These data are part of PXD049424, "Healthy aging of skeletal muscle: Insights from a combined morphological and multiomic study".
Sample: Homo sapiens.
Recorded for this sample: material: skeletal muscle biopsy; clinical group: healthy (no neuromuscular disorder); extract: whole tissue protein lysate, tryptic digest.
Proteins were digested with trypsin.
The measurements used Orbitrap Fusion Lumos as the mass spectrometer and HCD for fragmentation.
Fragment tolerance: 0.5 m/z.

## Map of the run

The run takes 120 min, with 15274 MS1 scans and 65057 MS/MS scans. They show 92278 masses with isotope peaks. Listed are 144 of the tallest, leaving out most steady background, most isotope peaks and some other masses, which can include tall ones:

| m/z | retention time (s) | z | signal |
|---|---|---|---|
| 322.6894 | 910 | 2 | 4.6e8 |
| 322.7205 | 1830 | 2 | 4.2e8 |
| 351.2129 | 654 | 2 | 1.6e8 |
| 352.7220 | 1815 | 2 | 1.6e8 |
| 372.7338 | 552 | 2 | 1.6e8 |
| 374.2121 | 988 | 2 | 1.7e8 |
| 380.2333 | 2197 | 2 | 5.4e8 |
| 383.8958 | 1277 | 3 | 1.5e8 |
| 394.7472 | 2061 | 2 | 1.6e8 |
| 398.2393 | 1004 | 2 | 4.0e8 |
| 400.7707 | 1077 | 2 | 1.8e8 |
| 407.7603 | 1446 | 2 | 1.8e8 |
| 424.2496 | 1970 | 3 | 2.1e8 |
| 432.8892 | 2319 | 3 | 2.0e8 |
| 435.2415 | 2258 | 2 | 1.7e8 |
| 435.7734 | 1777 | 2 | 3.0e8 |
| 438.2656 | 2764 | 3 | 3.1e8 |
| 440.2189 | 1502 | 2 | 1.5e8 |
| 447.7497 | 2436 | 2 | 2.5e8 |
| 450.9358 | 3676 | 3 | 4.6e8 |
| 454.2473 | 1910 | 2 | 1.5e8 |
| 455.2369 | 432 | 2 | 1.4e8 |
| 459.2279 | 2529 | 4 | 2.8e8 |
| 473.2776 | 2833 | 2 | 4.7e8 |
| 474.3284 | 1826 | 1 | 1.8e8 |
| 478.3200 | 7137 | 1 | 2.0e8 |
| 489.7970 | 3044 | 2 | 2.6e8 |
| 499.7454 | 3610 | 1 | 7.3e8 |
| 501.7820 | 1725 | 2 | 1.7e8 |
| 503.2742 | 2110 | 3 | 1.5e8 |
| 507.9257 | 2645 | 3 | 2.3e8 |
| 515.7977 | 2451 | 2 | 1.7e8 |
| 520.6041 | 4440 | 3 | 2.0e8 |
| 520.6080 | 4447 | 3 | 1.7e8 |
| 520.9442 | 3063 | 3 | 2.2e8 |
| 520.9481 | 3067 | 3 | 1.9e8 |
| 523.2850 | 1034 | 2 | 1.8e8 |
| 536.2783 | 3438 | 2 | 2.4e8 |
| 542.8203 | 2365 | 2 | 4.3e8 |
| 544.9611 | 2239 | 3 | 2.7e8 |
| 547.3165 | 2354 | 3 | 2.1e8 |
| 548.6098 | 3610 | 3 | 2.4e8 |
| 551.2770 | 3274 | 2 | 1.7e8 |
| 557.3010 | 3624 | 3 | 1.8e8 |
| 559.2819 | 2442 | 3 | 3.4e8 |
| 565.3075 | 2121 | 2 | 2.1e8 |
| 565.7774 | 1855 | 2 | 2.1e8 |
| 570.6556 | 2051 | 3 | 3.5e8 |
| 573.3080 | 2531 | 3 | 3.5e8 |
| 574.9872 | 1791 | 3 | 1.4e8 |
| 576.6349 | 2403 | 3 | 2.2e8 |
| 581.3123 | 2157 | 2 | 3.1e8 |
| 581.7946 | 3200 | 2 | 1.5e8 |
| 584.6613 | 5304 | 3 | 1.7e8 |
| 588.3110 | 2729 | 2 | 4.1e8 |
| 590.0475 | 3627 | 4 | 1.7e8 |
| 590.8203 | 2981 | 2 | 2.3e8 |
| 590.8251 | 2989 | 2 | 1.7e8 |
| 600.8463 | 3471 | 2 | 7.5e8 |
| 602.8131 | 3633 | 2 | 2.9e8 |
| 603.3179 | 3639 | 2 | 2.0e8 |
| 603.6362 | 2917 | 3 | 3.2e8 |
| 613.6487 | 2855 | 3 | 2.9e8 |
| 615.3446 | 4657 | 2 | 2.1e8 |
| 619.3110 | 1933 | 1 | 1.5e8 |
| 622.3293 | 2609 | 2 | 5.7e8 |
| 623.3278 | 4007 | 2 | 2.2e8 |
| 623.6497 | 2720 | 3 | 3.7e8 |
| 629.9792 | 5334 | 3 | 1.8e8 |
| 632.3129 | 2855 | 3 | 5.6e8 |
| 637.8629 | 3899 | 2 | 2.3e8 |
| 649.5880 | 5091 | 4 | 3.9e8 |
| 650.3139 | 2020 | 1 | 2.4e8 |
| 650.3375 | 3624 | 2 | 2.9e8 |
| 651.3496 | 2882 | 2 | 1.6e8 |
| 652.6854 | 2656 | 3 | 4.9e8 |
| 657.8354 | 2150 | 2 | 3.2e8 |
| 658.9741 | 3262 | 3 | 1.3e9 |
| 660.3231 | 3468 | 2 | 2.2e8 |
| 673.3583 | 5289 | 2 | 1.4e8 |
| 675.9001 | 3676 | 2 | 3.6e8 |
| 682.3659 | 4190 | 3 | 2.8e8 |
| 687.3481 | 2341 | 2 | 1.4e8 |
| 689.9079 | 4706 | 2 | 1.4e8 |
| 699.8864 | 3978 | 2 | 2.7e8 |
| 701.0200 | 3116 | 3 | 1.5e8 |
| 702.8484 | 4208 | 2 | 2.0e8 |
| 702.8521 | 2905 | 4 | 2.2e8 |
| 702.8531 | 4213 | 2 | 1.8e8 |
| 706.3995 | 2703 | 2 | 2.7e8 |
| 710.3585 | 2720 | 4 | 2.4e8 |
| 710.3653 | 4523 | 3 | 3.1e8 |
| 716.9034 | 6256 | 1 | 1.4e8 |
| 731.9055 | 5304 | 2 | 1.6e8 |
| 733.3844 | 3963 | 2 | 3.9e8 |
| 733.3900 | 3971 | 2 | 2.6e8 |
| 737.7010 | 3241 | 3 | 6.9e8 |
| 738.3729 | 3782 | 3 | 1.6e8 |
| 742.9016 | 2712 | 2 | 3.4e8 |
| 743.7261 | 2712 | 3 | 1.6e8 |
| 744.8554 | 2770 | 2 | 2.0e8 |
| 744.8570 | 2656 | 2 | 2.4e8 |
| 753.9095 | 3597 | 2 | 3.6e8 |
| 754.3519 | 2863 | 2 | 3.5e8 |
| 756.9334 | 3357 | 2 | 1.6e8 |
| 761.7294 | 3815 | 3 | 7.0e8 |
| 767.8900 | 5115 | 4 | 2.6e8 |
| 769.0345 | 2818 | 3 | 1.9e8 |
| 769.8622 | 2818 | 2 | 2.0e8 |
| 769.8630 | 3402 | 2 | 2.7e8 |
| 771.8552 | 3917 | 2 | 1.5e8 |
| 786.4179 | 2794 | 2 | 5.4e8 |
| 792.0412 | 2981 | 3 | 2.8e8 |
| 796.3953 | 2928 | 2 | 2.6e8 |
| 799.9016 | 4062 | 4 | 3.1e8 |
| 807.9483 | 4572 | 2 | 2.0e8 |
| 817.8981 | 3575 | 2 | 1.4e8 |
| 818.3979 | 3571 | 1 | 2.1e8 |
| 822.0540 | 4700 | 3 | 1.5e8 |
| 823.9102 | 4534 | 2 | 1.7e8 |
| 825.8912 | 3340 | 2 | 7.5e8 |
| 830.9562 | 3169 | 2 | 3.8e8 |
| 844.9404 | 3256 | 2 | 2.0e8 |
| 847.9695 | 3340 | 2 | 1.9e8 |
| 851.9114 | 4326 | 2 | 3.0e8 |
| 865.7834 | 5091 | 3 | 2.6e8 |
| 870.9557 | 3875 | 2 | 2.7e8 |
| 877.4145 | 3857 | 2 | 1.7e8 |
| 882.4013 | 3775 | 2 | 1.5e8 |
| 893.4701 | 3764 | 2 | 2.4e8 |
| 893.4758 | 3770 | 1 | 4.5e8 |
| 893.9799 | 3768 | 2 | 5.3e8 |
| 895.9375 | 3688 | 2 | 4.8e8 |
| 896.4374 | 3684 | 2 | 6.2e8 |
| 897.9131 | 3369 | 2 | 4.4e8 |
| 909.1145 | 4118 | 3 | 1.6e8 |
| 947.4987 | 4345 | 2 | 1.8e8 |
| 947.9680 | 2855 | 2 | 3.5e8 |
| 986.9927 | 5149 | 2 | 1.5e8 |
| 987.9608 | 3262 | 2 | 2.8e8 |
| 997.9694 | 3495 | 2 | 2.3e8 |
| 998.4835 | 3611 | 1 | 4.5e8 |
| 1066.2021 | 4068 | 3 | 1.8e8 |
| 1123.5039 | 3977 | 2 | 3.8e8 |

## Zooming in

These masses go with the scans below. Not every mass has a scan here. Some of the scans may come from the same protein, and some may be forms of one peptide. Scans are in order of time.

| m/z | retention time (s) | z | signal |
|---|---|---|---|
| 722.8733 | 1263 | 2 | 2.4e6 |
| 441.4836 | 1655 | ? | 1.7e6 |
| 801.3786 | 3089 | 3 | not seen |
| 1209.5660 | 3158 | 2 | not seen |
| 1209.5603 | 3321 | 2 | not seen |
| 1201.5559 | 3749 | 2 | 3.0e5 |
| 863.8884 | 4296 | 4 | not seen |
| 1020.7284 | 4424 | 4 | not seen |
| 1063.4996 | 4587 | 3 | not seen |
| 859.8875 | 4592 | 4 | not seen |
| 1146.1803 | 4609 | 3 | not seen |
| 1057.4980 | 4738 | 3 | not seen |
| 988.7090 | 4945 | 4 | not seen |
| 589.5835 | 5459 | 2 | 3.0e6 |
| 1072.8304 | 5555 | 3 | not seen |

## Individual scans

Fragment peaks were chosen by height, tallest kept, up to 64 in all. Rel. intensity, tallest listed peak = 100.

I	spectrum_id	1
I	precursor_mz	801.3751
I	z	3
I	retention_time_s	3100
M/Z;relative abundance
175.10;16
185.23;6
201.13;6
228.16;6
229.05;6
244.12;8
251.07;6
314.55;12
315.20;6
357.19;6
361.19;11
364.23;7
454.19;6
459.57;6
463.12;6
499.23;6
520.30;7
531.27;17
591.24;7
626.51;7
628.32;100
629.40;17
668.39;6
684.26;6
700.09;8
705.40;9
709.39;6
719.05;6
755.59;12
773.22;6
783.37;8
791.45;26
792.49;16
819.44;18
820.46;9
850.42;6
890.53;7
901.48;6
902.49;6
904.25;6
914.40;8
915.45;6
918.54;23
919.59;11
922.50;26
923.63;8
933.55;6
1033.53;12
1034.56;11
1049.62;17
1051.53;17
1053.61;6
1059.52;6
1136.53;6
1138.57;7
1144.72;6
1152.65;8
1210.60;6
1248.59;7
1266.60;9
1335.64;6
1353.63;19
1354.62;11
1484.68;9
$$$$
Putative peptide: KDLYANNVMSGGTT[Formyl]MYPGIADR
Est. probability: 90%
Other candidates: none in contention
Peak annotations: 175.10 y1, 244.12 b2, 357.19 b3, 361.19 y3, 520.30 b4, 531.27 y5, 591.24 b5, 628.32 y6, 629.40 y6 iso1, 705.40 b6, 783.37 y15-18^2+, 791.45 y7, 819.44 b7, 820.46 b7 iso1, 890.53 a8, 901.48 b8-17, 918.54 b8, 919.59 b8 iso1, 922.50 y8, 923.63 y8 iso1, 1033.53 y9-18, 1049.62 b9, 1051.53 y9, 1136.53 b10, 1152.65 y10, 1248.59 y12-18, 1266.60 y12, 1335.64 y13-18, 1353.63 y13, 1354.62 y13 iso1, 1484.68 y14

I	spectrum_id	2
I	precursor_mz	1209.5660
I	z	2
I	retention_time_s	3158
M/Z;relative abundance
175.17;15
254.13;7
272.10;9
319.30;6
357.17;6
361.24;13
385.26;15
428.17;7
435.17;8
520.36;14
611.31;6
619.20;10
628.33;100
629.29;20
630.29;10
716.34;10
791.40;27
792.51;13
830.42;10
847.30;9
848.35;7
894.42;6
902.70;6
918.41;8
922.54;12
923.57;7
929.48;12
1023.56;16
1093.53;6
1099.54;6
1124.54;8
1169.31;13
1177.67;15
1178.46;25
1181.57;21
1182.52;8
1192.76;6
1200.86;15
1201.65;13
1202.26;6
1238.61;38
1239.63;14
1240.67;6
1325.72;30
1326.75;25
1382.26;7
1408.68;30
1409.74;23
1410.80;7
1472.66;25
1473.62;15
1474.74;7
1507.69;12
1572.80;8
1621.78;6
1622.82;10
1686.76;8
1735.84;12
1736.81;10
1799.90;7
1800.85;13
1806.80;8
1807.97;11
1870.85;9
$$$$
Against scan 1, the neutral mass is about 16.01 Da heavier. The peaks in common include scan 1's y1, y3, y6, y7 and y8.
Putative peptide: [Formyl]-KDLYANNVM[Oxidation]SGGTTMYPGIADR
Est. probability: 60%
Other candidates: K[Formyl]DLYANNVM[Oxidation]SGGTTMYPGIADR, probability 25%
Peak annotations for the first candidate: 175.17 y1, 254.13 b2-18, 272.10 b2, 357.17 a3, 361.24 y3, 385.26 b3, 520.36 a4, 611.31 y6-17, 619.20 b5, 628.33 y6, 629.29 y6 iso1, 716.34 b6-17, 791.40 y7, 792.51 y7 iso1, 830.42 b7-17, 847.30 b7, 918.41 a8, 922.54 y8, 923.57 y8 iso1, 929.48 b8-17, 1023.56 y9, 1093.53 b9, 1124.54 y10, 1181.57 y11, 1182.52 y11 iso1, 1200.86 parent-18^2+, 1238.61 y12, 1239.63 y12 iso1, 1325.72 y13, 1326.75 y13 iso1, 1472.66 y14, 1473.62 y14 iso1, 1799.90 y17, 1870.85 y18

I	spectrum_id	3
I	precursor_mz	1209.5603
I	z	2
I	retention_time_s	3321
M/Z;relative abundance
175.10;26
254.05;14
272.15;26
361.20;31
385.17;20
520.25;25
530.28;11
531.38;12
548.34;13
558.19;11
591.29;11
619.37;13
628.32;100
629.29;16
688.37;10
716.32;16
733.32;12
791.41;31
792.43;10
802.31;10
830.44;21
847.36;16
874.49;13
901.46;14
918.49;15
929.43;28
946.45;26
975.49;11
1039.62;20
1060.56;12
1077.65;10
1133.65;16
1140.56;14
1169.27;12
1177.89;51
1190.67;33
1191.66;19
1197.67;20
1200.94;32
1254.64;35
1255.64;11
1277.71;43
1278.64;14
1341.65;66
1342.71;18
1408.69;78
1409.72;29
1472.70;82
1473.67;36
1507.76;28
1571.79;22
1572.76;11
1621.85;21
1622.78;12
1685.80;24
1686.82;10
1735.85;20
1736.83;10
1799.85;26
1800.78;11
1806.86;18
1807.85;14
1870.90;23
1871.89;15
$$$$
Compared with scan 1, this peptide measures about 16.00 Da heavier. Shared peaks include that scan's y1, y3, y5, y6 and y7.
Putative peptide: [Formyl]-KDLYANNVMSGGTTM[Oxidation]YPGIADR
Est. probability: 65%
Other candidates: K[Formyl]DLYANNVMSGGTTM[Oxidation]YPGIADR, probability 25%
Peak annotations for the first candidate: 175.10 y1, 254.05 b2-18, 272.15 b2, 361.20 y3, 385.17 b3, 520.25 a4, 530.28 b4-18, 531.38 y5, 548.34 b4, 591.29 a5, 619.37 b5, 628.32 y6, 629.29 y6 iso1, 716.32 b6-17, 733.32 b6, 791.41 y7, 792.43 y7 iso1, 830.44 b7-17, 847.36 b7, 918.49 a8, 929.43 b8-17, 946.45 b8, 1039.62 y9, 1060.56 b9-17, 1077.65 b9, 1140.56 y10, 1197.67 y11, 1200.94 parent-18^2+, 1254.64 y12, 1255.64 y12 iso1, 1278.64 b12, 1341.65 y13, 1342.71 y13 iso1, 1472.70 y14, 1473.67 y14 iso1, 1571.79 y15, 1572.76 y15 iso1, 1685.80 y16, 1686.82 y16 iso1, 1799.85 y17, 1800.78 y17 iso1, 1870.90 y18, 1871.89 y18 iso1

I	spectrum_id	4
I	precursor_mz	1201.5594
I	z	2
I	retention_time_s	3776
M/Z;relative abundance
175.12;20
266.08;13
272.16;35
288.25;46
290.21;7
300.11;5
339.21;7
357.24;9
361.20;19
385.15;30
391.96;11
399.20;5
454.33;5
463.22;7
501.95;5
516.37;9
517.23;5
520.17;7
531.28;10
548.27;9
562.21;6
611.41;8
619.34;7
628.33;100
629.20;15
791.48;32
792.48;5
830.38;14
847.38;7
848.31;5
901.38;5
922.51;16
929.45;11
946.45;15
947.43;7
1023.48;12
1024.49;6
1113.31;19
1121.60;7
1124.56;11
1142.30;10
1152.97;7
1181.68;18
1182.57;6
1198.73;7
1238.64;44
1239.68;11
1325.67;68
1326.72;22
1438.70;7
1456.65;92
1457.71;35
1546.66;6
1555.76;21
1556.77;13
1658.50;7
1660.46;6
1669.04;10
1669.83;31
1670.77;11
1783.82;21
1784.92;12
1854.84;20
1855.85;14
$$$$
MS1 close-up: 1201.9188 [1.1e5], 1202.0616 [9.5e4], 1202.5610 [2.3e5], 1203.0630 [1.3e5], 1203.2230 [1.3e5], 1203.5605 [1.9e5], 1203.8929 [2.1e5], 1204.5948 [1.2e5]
Same neutral mass as scan 1, at another charge, but 11 min later. A modification may sit on another residue here, which would move the fragments between the two sites. Recurring here: scan 1's y1, y3, y6, y7 and y8.
Putative peptide: K[Formyl]DLYANNVMSGGTTMYPGIADR
Est. probability: 75%
Other candidates: [Formyl]-KDLYANNVMSGGTTMYPGIADR, probability 15%
Peak annotations for the first candidate: 175.12 y1, 272.16 b2, 290.21 y2, 357.24 a3, 361.20 y3, 385.15 b3, 520.17 a4, 531.28 y5 or b4-17, 548.27 b4, 619.34 b5, 628.33 y6, 629.20 y6 iso1, 791.48 y7, 792.48 y7 iso1, 830.38 b7-17, 847.38 b7, 922.51 y8, 929.45 b8-17, 946.45 b8, 947.43 b8 iso1, 1023.48 y9, 1024.49 y9 iso1, 1124.56 y10, 1181.68 y11, 1182.57 y11 iso1, 1238.64 y12, 1239.68 y12 iso1, 1325.67 y13, 1326.72 y13 iso1, 1438.70 y14-18, 1456.65 y14, 1457.71 y14 iso1, 1555.76 y15, 1556.77 y15 iso1, 1669.83 y16, 1670.77 y16 iso1, 1783.82 y17, 1784.92 y17 iso1, 1854.84 y18, 1855.85 y18 iso1

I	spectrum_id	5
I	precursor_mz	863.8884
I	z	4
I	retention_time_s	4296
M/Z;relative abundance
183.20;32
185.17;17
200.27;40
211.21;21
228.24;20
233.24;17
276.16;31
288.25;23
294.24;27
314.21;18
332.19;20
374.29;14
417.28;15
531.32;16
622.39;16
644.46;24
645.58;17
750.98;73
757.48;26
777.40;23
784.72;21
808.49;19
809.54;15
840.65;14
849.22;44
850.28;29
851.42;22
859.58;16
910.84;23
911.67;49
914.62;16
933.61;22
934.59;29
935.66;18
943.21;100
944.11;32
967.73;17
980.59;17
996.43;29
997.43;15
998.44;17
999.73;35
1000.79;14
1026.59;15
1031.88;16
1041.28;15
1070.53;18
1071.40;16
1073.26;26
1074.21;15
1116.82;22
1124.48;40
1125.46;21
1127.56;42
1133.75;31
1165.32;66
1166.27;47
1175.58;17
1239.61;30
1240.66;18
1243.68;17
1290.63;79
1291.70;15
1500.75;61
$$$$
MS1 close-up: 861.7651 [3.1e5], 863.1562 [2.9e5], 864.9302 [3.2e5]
Putative peptide: C[Glutathione]PETLFQPSFIGMESAGIHETTYNSIM[Oxidation]K
Est. probability: 85%
Other candidates: none in contention
Peak annotations: 276.16 y2-18, 294.24 y2, 777.40 y21^3+, 849.22 y15^2+ or b5, 859.58 parent-18^4+, 914.62 y16^2+, 943.21 y17^2+, 996.43 b6, 997.43 b6 iso1, 999.73 y18^2+, 1073.26 y19^2+, 1116.82 y20^2+, 1124.48 b7, 1125.46 b7 iso1, 1165.32 y21^2+, 1239.61 y10, 1290.63 b9-18 or b21^2+

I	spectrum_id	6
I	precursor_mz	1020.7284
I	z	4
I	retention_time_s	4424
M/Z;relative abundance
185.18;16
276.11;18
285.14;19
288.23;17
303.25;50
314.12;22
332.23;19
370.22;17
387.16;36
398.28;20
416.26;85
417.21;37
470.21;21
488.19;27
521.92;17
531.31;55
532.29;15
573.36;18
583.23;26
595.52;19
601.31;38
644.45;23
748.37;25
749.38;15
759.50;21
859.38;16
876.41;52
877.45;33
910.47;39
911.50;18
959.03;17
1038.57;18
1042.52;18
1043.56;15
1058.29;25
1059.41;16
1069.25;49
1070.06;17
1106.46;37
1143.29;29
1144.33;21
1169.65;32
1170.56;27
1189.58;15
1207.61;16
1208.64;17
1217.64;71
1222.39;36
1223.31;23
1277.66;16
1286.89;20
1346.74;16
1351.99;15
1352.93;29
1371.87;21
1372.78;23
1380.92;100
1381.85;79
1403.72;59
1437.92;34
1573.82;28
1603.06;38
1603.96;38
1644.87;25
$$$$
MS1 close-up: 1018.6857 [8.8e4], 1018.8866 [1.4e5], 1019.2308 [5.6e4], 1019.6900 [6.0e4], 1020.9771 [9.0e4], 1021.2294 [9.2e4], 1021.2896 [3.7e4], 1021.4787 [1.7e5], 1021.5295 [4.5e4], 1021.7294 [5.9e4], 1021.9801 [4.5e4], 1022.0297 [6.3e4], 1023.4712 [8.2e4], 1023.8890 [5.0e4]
Putative peptide: C[Carbamidomethyl]PETLFQPSFIGMESAGIHETTYNSIMKC[Trioxidation]DIDIRK
Est. probability: 90%
Other candidates: none in contention
Peak annotations: 285.14 y2-18, 303.25 y2, 387.16 b3, 398.28 y3-18, 416.26 y3, 470.21 b4-18, 488.19 b4, 531.31 y4, 532.29 y4 iso1, 583.23 b5-18, 601.31 b5, 644.45 y5, 748.37 b6, 749.38 b6 iso1, 759.50 y6, 859.38 b7-17, 876.41 b7, 877.45 b7 iso1, 910.47 y7, 911.50 y7 iso1, 1038.57 y8, 1042.52 b9-18, 1043.56 b9-18 iso1, 1058.29 y17^2+, 1069.25 y28^3+, 1143.29 y19^2+, 1169.65 y9, 1170.56 y9 iso1, 1189.58 b10-18, 1207.61 b10, 1208.64 b22-18^2+, 1217.64 b22^2+, 1222.39 y21^2+ or b32^3+, 1277.66 y22-18^2+, 1286.89 y22^2+, 1351.99 y23^2+, 1371.87 y24-18^2+, 1380.92 y24^2+, 1603.06 y28^2+

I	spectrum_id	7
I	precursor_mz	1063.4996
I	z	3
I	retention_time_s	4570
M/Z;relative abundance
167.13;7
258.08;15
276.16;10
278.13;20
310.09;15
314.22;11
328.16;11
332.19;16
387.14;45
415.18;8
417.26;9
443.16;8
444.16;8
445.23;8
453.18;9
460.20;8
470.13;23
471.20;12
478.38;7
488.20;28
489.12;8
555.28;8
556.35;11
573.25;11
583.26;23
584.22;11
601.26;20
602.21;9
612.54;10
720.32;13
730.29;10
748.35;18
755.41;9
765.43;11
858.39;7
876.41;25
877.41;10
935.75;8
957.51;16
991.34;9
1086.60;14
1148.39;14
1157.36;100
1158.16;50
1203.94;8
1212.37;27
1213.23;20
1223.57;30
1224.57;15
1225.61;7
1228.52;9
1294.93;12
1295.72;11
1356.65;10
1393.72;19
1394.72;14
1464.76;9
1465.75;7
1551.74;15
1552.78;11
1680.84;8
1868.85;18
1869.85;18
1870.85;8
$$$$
Compared with scan 6, the neutral mass is about 891.41 Da lighter. Shared peaks include scan 6's b3, b4, b5, b6 and b7. Shifted by that mass, divided by the ion's charge: scan 6's y9 to 278.13 (y2 here), y17^2+ to 612.54 (y10^2+ here), y28^2+ to 1157.36 (y21^2+ here).
Putative peptide: C[Carbamidomethyl]PETLFQPSFIGMESAGIHETTYNSIMK
Est. probability: 99%
Other candidates: none in contention
Peak annotations: 258.08 b2, 278.13 y2, 387.14 b3, 460.20 a4 or y4-18, 470.13 b4-18, 478.38 y4, 488.20 b4, 489.12 b4 iso1, 573.25 a5, 583.26 b5-18, 584.22 b5-18 iso1, 601.26 b5, 602.21 b5 iso1, 612.54 y10^2+, 720.32 a6, 730.29 b6-18, 748.35 b6, 755.41 y6, 858.39 b7-18, 876.41 b7, 877.41 b7 iso1, 957.51 y8, 991.34 y18^2+, 1086.60 y9, 1157.36 y21^2+, 1223.57 y10, 1224.57 y10 iso1, 1294.93 y23^2+, 1393.72 y12, 1394.72 y12 iso1, 1464.76 y13, 1465.75 y13 iso1, 1551.74 y14, 1552.78 y14 iso1, 1680.84 y15, 1868.85 y17, 1869.85 y17 iso1

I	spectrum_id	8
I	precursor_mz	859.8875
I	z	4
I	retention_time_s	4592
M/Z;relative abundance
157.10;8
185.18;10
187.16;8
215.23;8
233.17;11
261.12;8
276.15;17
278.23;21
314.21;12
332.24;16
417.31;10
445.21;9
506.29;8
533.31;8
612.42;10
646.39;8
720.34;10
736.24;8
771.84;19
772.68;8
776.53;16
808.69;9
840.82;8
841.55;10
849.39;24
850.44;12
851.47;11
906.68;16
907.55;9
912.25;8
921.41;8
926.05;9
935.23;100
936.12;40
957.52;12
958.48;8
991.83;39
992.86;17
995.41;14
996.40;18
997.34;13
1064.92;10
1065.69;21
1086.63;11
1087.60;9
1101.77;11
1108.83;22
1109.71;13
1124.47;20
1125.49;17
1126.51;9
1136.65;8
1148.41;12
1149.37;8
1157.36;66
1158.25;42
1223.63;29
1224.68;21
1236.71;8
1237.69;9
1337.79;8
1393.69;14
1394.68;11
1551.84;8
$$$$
Compared with scan 5, this peptide measures about 16.00 Da lighter. Recurring here: scan 5's b6 and b7. Moved by the same mass, divided by the ion's charge: that scan's y2 to 278.23, y10 to 1223.63, y16^2+ to 906.68, y18^2+ to 991.83, y19^2+ to 1064.92.
Putative peptide: C[Glutathione]PETLFQPSFIGMESAGIHETTYNSIMK
Est. probability: 85%
Other candidates: none in contention
Peak annotations: 261.12 y2-17, 278.23 y2, 506.29 b2, 612.42 y10^2+, 736.24 b4, 771.84 y21^3+, 776.53 y14^2+, 840.82 y15^2+, 849.39 b5, 850.44 b5 iso1, 906.68 y16^2+, 926.05 y17-18^2+, 935.23 y17^2+ or y25^3+, 957.52 y8, 958.48 y8 iso1, 991.83 y18^2+, 996.40 b6, 997.34 b6 iso1, 1064.92 y19^2+, 1086.63 y9, 1087.60 y9 iso1, 1108.83 y20^2+, 1124.47 b7, 1125.49 b7 iso1, 1157.36 y21^2+, 1223.63 y10, 1224.68 y10 iso1, 1393.69 y12, 1394.68 y12 iso1, 1551.84 y14

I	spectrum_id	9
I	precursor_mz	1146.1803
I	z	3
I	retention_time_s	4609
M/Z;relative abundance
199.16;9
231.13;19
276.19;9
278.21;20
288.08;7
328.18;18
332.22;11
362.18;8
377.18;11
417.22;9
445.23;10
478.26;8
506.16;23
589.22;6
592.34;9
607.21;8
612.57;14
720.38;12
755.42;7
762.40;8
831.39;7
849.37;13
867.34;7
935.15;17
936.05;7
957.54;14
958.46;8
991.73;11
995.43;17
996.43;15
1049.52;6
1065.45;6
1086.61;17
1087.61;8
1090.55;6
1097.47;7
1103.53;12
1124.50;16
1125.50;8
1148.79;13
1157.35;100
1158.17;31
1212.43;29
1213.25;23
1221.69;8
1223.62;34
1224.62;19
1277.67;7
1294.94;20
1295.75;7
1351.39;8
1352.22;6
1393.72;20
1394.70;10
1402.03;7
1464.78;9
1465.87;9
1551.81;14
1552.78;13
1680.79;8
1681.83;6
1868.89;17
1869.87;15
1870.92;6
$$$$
Same neutral mass as scan 8, in a different charge state and at about the same time. The peaks in common include scan 8's y8, y9, y10, y10^2+, y12, y14, y18^2+ and y21^2+.
Putative peptide: C[Glutathione]PETLFQPSFIGMESAGIHETTYNSIMK
Est. probability: 85%
Other candidates: none in contention
Peak annotations: 278.21 y2, 506.16 b2, 592.34 y5, 607.21 a3, 612.57 y10^2+, 755.42 y6, 831.39 b5-18, 849.37 b5, 935.15 y17^2+ or y25^3+, 957.54 y8, 958.46 y8 iso1, 991.73 y18^2+, 1065.45 y19^2+, 1086.61 y9, 1087.61 y9 iso1, 1124.50 b7, 1125.50 b7 iso1, 1157.35 y21^2+, 1223.62 y10, 1224.62 y10 iso1, 1294.94 y23^2+, 1351.39 y24^2+, 1393.72 y12, 1394.70 y12 iso1, 1402.03 y25^2+, 1464.78 y13, 1465.87 y13 iso1, 1551.81 y14, 1552.78 y14 iso1, 1680.79 y15, 1681.83 y15 iso1, 1868.89 y17, 1869.87 y17 iso1

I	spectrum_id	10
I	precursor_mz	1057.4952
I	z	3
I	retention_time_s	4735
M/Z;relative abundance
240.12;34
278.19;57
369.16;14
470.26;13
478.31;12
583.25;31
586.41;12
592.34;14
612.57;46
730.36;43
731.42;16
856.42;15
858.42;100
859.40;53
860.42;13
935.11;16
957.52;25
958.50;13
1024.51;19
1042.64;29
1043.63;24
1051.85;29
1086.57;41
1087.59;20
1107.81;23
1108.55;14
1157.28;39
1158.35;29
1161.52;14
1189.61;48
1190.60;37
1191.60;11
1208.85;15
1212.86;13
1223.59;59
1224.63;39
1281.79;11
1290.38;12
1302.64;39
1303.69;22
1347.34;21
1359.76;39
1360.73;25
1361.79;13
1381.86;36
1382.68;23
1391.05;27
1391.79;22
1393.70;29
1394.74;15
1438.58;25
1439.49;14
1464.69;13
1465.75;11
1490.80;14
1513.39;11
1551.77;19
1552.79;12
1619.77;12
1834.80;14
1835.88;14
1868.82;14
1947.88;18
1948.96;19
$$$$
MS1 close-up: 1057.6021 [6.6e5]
Putative peptide: C[Carbamidomethyl]PE[Dehydrated]TLFQPSFIGMESAGIHETTYNSIMK
Est. probability: 45%
Other candidates: C[Carbamidomethyl]PET[Dehydrated]LFQPSFIGMESAGIHETTYNSIMK, probability 30%
Peak annotations for the first candidate: 240.12 b2-18, 278.19 y2, 369.16 b3, 470.26 b4, 478.31 y4, 583.25 b5, 592.34 y5, 612.57 y10^2+, 730.36 b6, 731.42 b6 iso1, 856.42 y7, 858.42 b7, 859.40 b7 iso1, 935.11 y17^2+ or y25^3+, 957.52 y8, 958.50 y8 iso1, 1024.51 b9-18, 1042.64 b9, 1043.63 b9 iso1, 1051.85 parent-18^3+, 1086.57 y9, 1087.59 y9 iso1, 1107.81 b20^2+, 1108.55 y20^2+, 1157.28 y21^2+, 1189.61 b10, 1190.60 b10 iso1, 1208.85 b22^2+, 1223.59 y10, 1224.63 y10 iso1, 1290.38 b23^2+, 1302.64 b11, 1303.69 b11 iso1, 1347.34 b24^2+, 1359.76 b12, 1360.73 b12 iso1, 1381.86 b25-18^2+, 1391.05 b25^2+, 1393.70 y12, 1394.74 y12 iso1, 1464.69 y13, 1465.75 y13 iso1, 1490.80 b13, 1551.77 y14, 1552.79 y14 iso1, 1619.77 b14, 1834.80 b17, 1835.88 b17 iso1, 1868.82 y17, 1947.88 b18, 1948.96 b18 iso1

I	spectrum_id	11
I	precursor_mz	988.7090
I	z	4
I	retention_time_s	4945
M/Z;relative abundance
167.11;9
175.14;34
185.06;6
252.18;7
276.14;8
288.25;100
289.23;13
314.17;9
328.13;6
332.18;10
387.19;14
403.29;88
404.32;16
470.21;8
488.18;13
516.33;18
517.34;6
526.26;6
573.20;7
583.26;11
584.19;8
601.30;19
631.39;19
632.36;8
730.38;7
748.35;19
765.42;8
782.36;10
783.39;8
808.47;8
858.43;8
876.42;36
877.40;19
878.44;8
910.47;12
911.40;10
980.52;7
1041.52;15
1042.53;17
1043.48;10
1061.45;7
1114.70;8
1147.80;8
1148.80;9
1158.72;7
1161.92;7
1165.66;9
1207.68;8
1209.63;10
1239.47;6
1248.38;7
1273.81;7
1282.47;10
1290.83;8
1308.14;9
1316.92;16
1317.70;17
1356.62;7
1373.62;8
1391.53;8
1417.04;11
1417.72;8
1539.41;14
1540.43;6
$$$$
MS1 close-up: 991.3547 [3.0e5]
Putative peptide: C[Carbamidomethyl]PETLFQPSFIGMESAGIHETTYNSIMKC[Trioxidation]DIDIR
Est. probability: 40%
Other candidates: none in contention
Peak annotations: 175.14 y1, 288.25 y2, 387.19 b3, 403.29 y3, 404.32 y3 iso1, 470.21 b4-18, 488.18 b4, 516.33 y4, 517.34 y4 iso1, 573.20 a5, 583.26 b5-18, 601.30 b5, 631.39 y5, 632.36 y5 iso1, 730.38 b6-18, 748.35 b6, 765.42 y6-17, 782.36 y6, 858.43 b7-18, 876.42 b7, 877.40 b7 iso1, 910.47 y7, 1041.52 y8, 1042.53 b9-18, 1114.70 y19^2+, 1207.68 b10, 1316.92 y23^2+, 1373.62 y24^2+

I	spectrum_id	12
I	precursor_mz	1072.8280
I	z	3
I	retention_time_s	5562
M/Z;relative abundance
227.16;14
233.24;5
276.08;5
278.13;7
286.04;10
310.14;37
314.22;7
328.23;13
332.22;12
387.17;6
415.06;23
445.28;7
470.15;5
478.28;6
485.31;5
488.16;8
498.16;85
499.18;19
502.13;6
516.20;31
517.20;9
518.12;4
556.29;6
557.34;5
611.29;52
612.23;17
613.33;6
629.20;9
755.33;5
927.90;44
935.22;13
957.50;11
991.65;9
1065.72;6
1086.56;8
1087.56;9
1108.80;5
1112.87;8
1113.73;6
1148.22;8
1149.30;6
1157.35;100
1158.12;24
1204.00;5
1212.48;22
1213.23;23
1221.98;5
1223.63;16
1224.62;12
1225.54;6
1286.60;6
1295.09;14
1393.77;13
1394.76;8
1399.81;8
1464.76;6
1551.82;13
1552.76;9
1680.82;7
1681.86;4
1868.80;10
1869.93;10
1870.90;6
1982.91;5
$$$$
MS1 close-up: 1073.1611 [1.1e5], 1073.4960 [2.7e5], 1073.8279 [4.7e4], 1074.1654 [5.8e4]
Against scan 7, this peptide measures about 27.99 Da heavier. Shared peaks include that scan's y12, y13, y14, y15, y17, y18^2+, y21^2+ and y23^2+. Shifted by that mass: that scan's b2 to 286.04, b3 to 415.06, b4 to 516.20, b5 to 629.20.
Putative peptide: [Formyl]-C[Carbamidomethyl]PETLFQPSFIGMESAGIHETTYNSIMK
Est. probability: 90%
Other candidates: none in contention
Peak annotations: 278.13 y2, 286.04 b2, 387.17 a3, 415.06 b3, 478.28 y4, 488.16 a4, 498.16 b4-18, 499.18 b4-18 iso1, 516.20 b4, 517.20 b4 iso1, 611.29 b5-18, 612.23 b5-18 iso1, 629.20 b5, 755.33 y6, 935.22 y17^2+, 957.50 y8, 991.65 y18^2+, 1086.56 y9, 1108.80 y20^2+, 1148.22 y21-18^2+, 1157.35 y21^2+, 1212.48 y22-18^2+ or y22-17^2+, 1223.63 y10, 1224.62 y10 iso1, 1295.09 y23^2+, 1393.77 y12, 1394.76 y12 iso1, 1464.76 y13, 1551.82 y14, 1552.76 y14 iso1, 1680.82 y15, 1681.86 y15 iso1, 1868.80 y17, 1869.93 y17 iso1

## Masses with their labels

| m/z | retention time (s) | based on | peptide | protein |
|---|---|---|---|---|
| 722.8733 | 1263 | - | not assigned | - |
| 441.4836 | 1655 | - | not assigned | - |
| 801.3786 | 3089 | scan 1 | KDLYANNVMSGGTT[Formyl]MYPGIADR | ACTA1 |
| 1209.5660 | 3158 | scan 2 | [Formyl]-KDLYANNVM[Oxidation]SGGTTMYPGIADR (site uncertain) | ACTA1 |
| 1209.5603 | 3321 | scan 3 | [Formyl]-KDLYANNVMSGGTTM[Oxidation]YPGIADR (site uncertain) | ACTA1 |
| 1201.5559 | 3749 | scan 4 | K[Formyl]DLYANNVMSGGTTMYPGIADR (site uncertain) | ACTA1 |
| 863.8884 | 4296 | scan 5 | C[Glutathione]PETLFQPSFIGMESAGIHETTYNSIM[Oxidation]K | ACTA1 (or a close relative) |
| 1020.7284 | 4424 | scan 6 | C[Carbamidomethyl]PETLFQPSFIGMESAGIHETTYNSIMKC[Trioxidation]DIDIRK | ACTA1 (or a close relative) |
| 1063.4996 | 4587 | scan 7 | C[Carbamidomethyl]PETLFQPSFIGMESAGIHETTYNSIMK | ACTA1 (or a close relative) |
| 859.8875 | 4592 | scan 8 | C[Glutathione]PETLFQPSFIGMESAGIHETTYNSIMK | ACTA1 (or a close relative) |
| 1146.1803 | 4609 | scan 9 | C[Glutathione]PETLFQPSFIGMESAGIHETTYNSIMK | ACTA1 (or a close relative) |
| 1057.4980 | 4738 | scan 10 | C[Carbamidomethyl]PE[Dehydrated]TLFQPSFIGMESAGIHETTYNSIMK (only a guess) | ACTA1 (or a close relative), if the peptide is right |
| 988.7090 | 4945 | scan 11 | C[Carbamidomethyl]PETLFQPSFIGMESAGIHETTYNSIMKC[Trioxidation]DIDIR (only a guess) | ACTA1 (or a close relative), if the peptide is right |
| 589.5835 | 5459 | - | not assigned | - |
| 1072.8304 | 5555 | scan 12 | [Formyl]-C[Carbamidomethyl]PETLFQPSFIGMESAGIHETTYNSIMK | ACTA1 (or a close relative) |

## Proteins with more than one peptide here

- Scans 1, 2, 3, 4, 5, 6, 7, 8, 9 and 12: 3 peptides of Actin, alpha skeletal muscle (ACTA1, P68133). These scans cover residues 259-314 of its 377 residues. 2 of the peptides could also come from a close relative. Scans 10 and 11 may belong here too.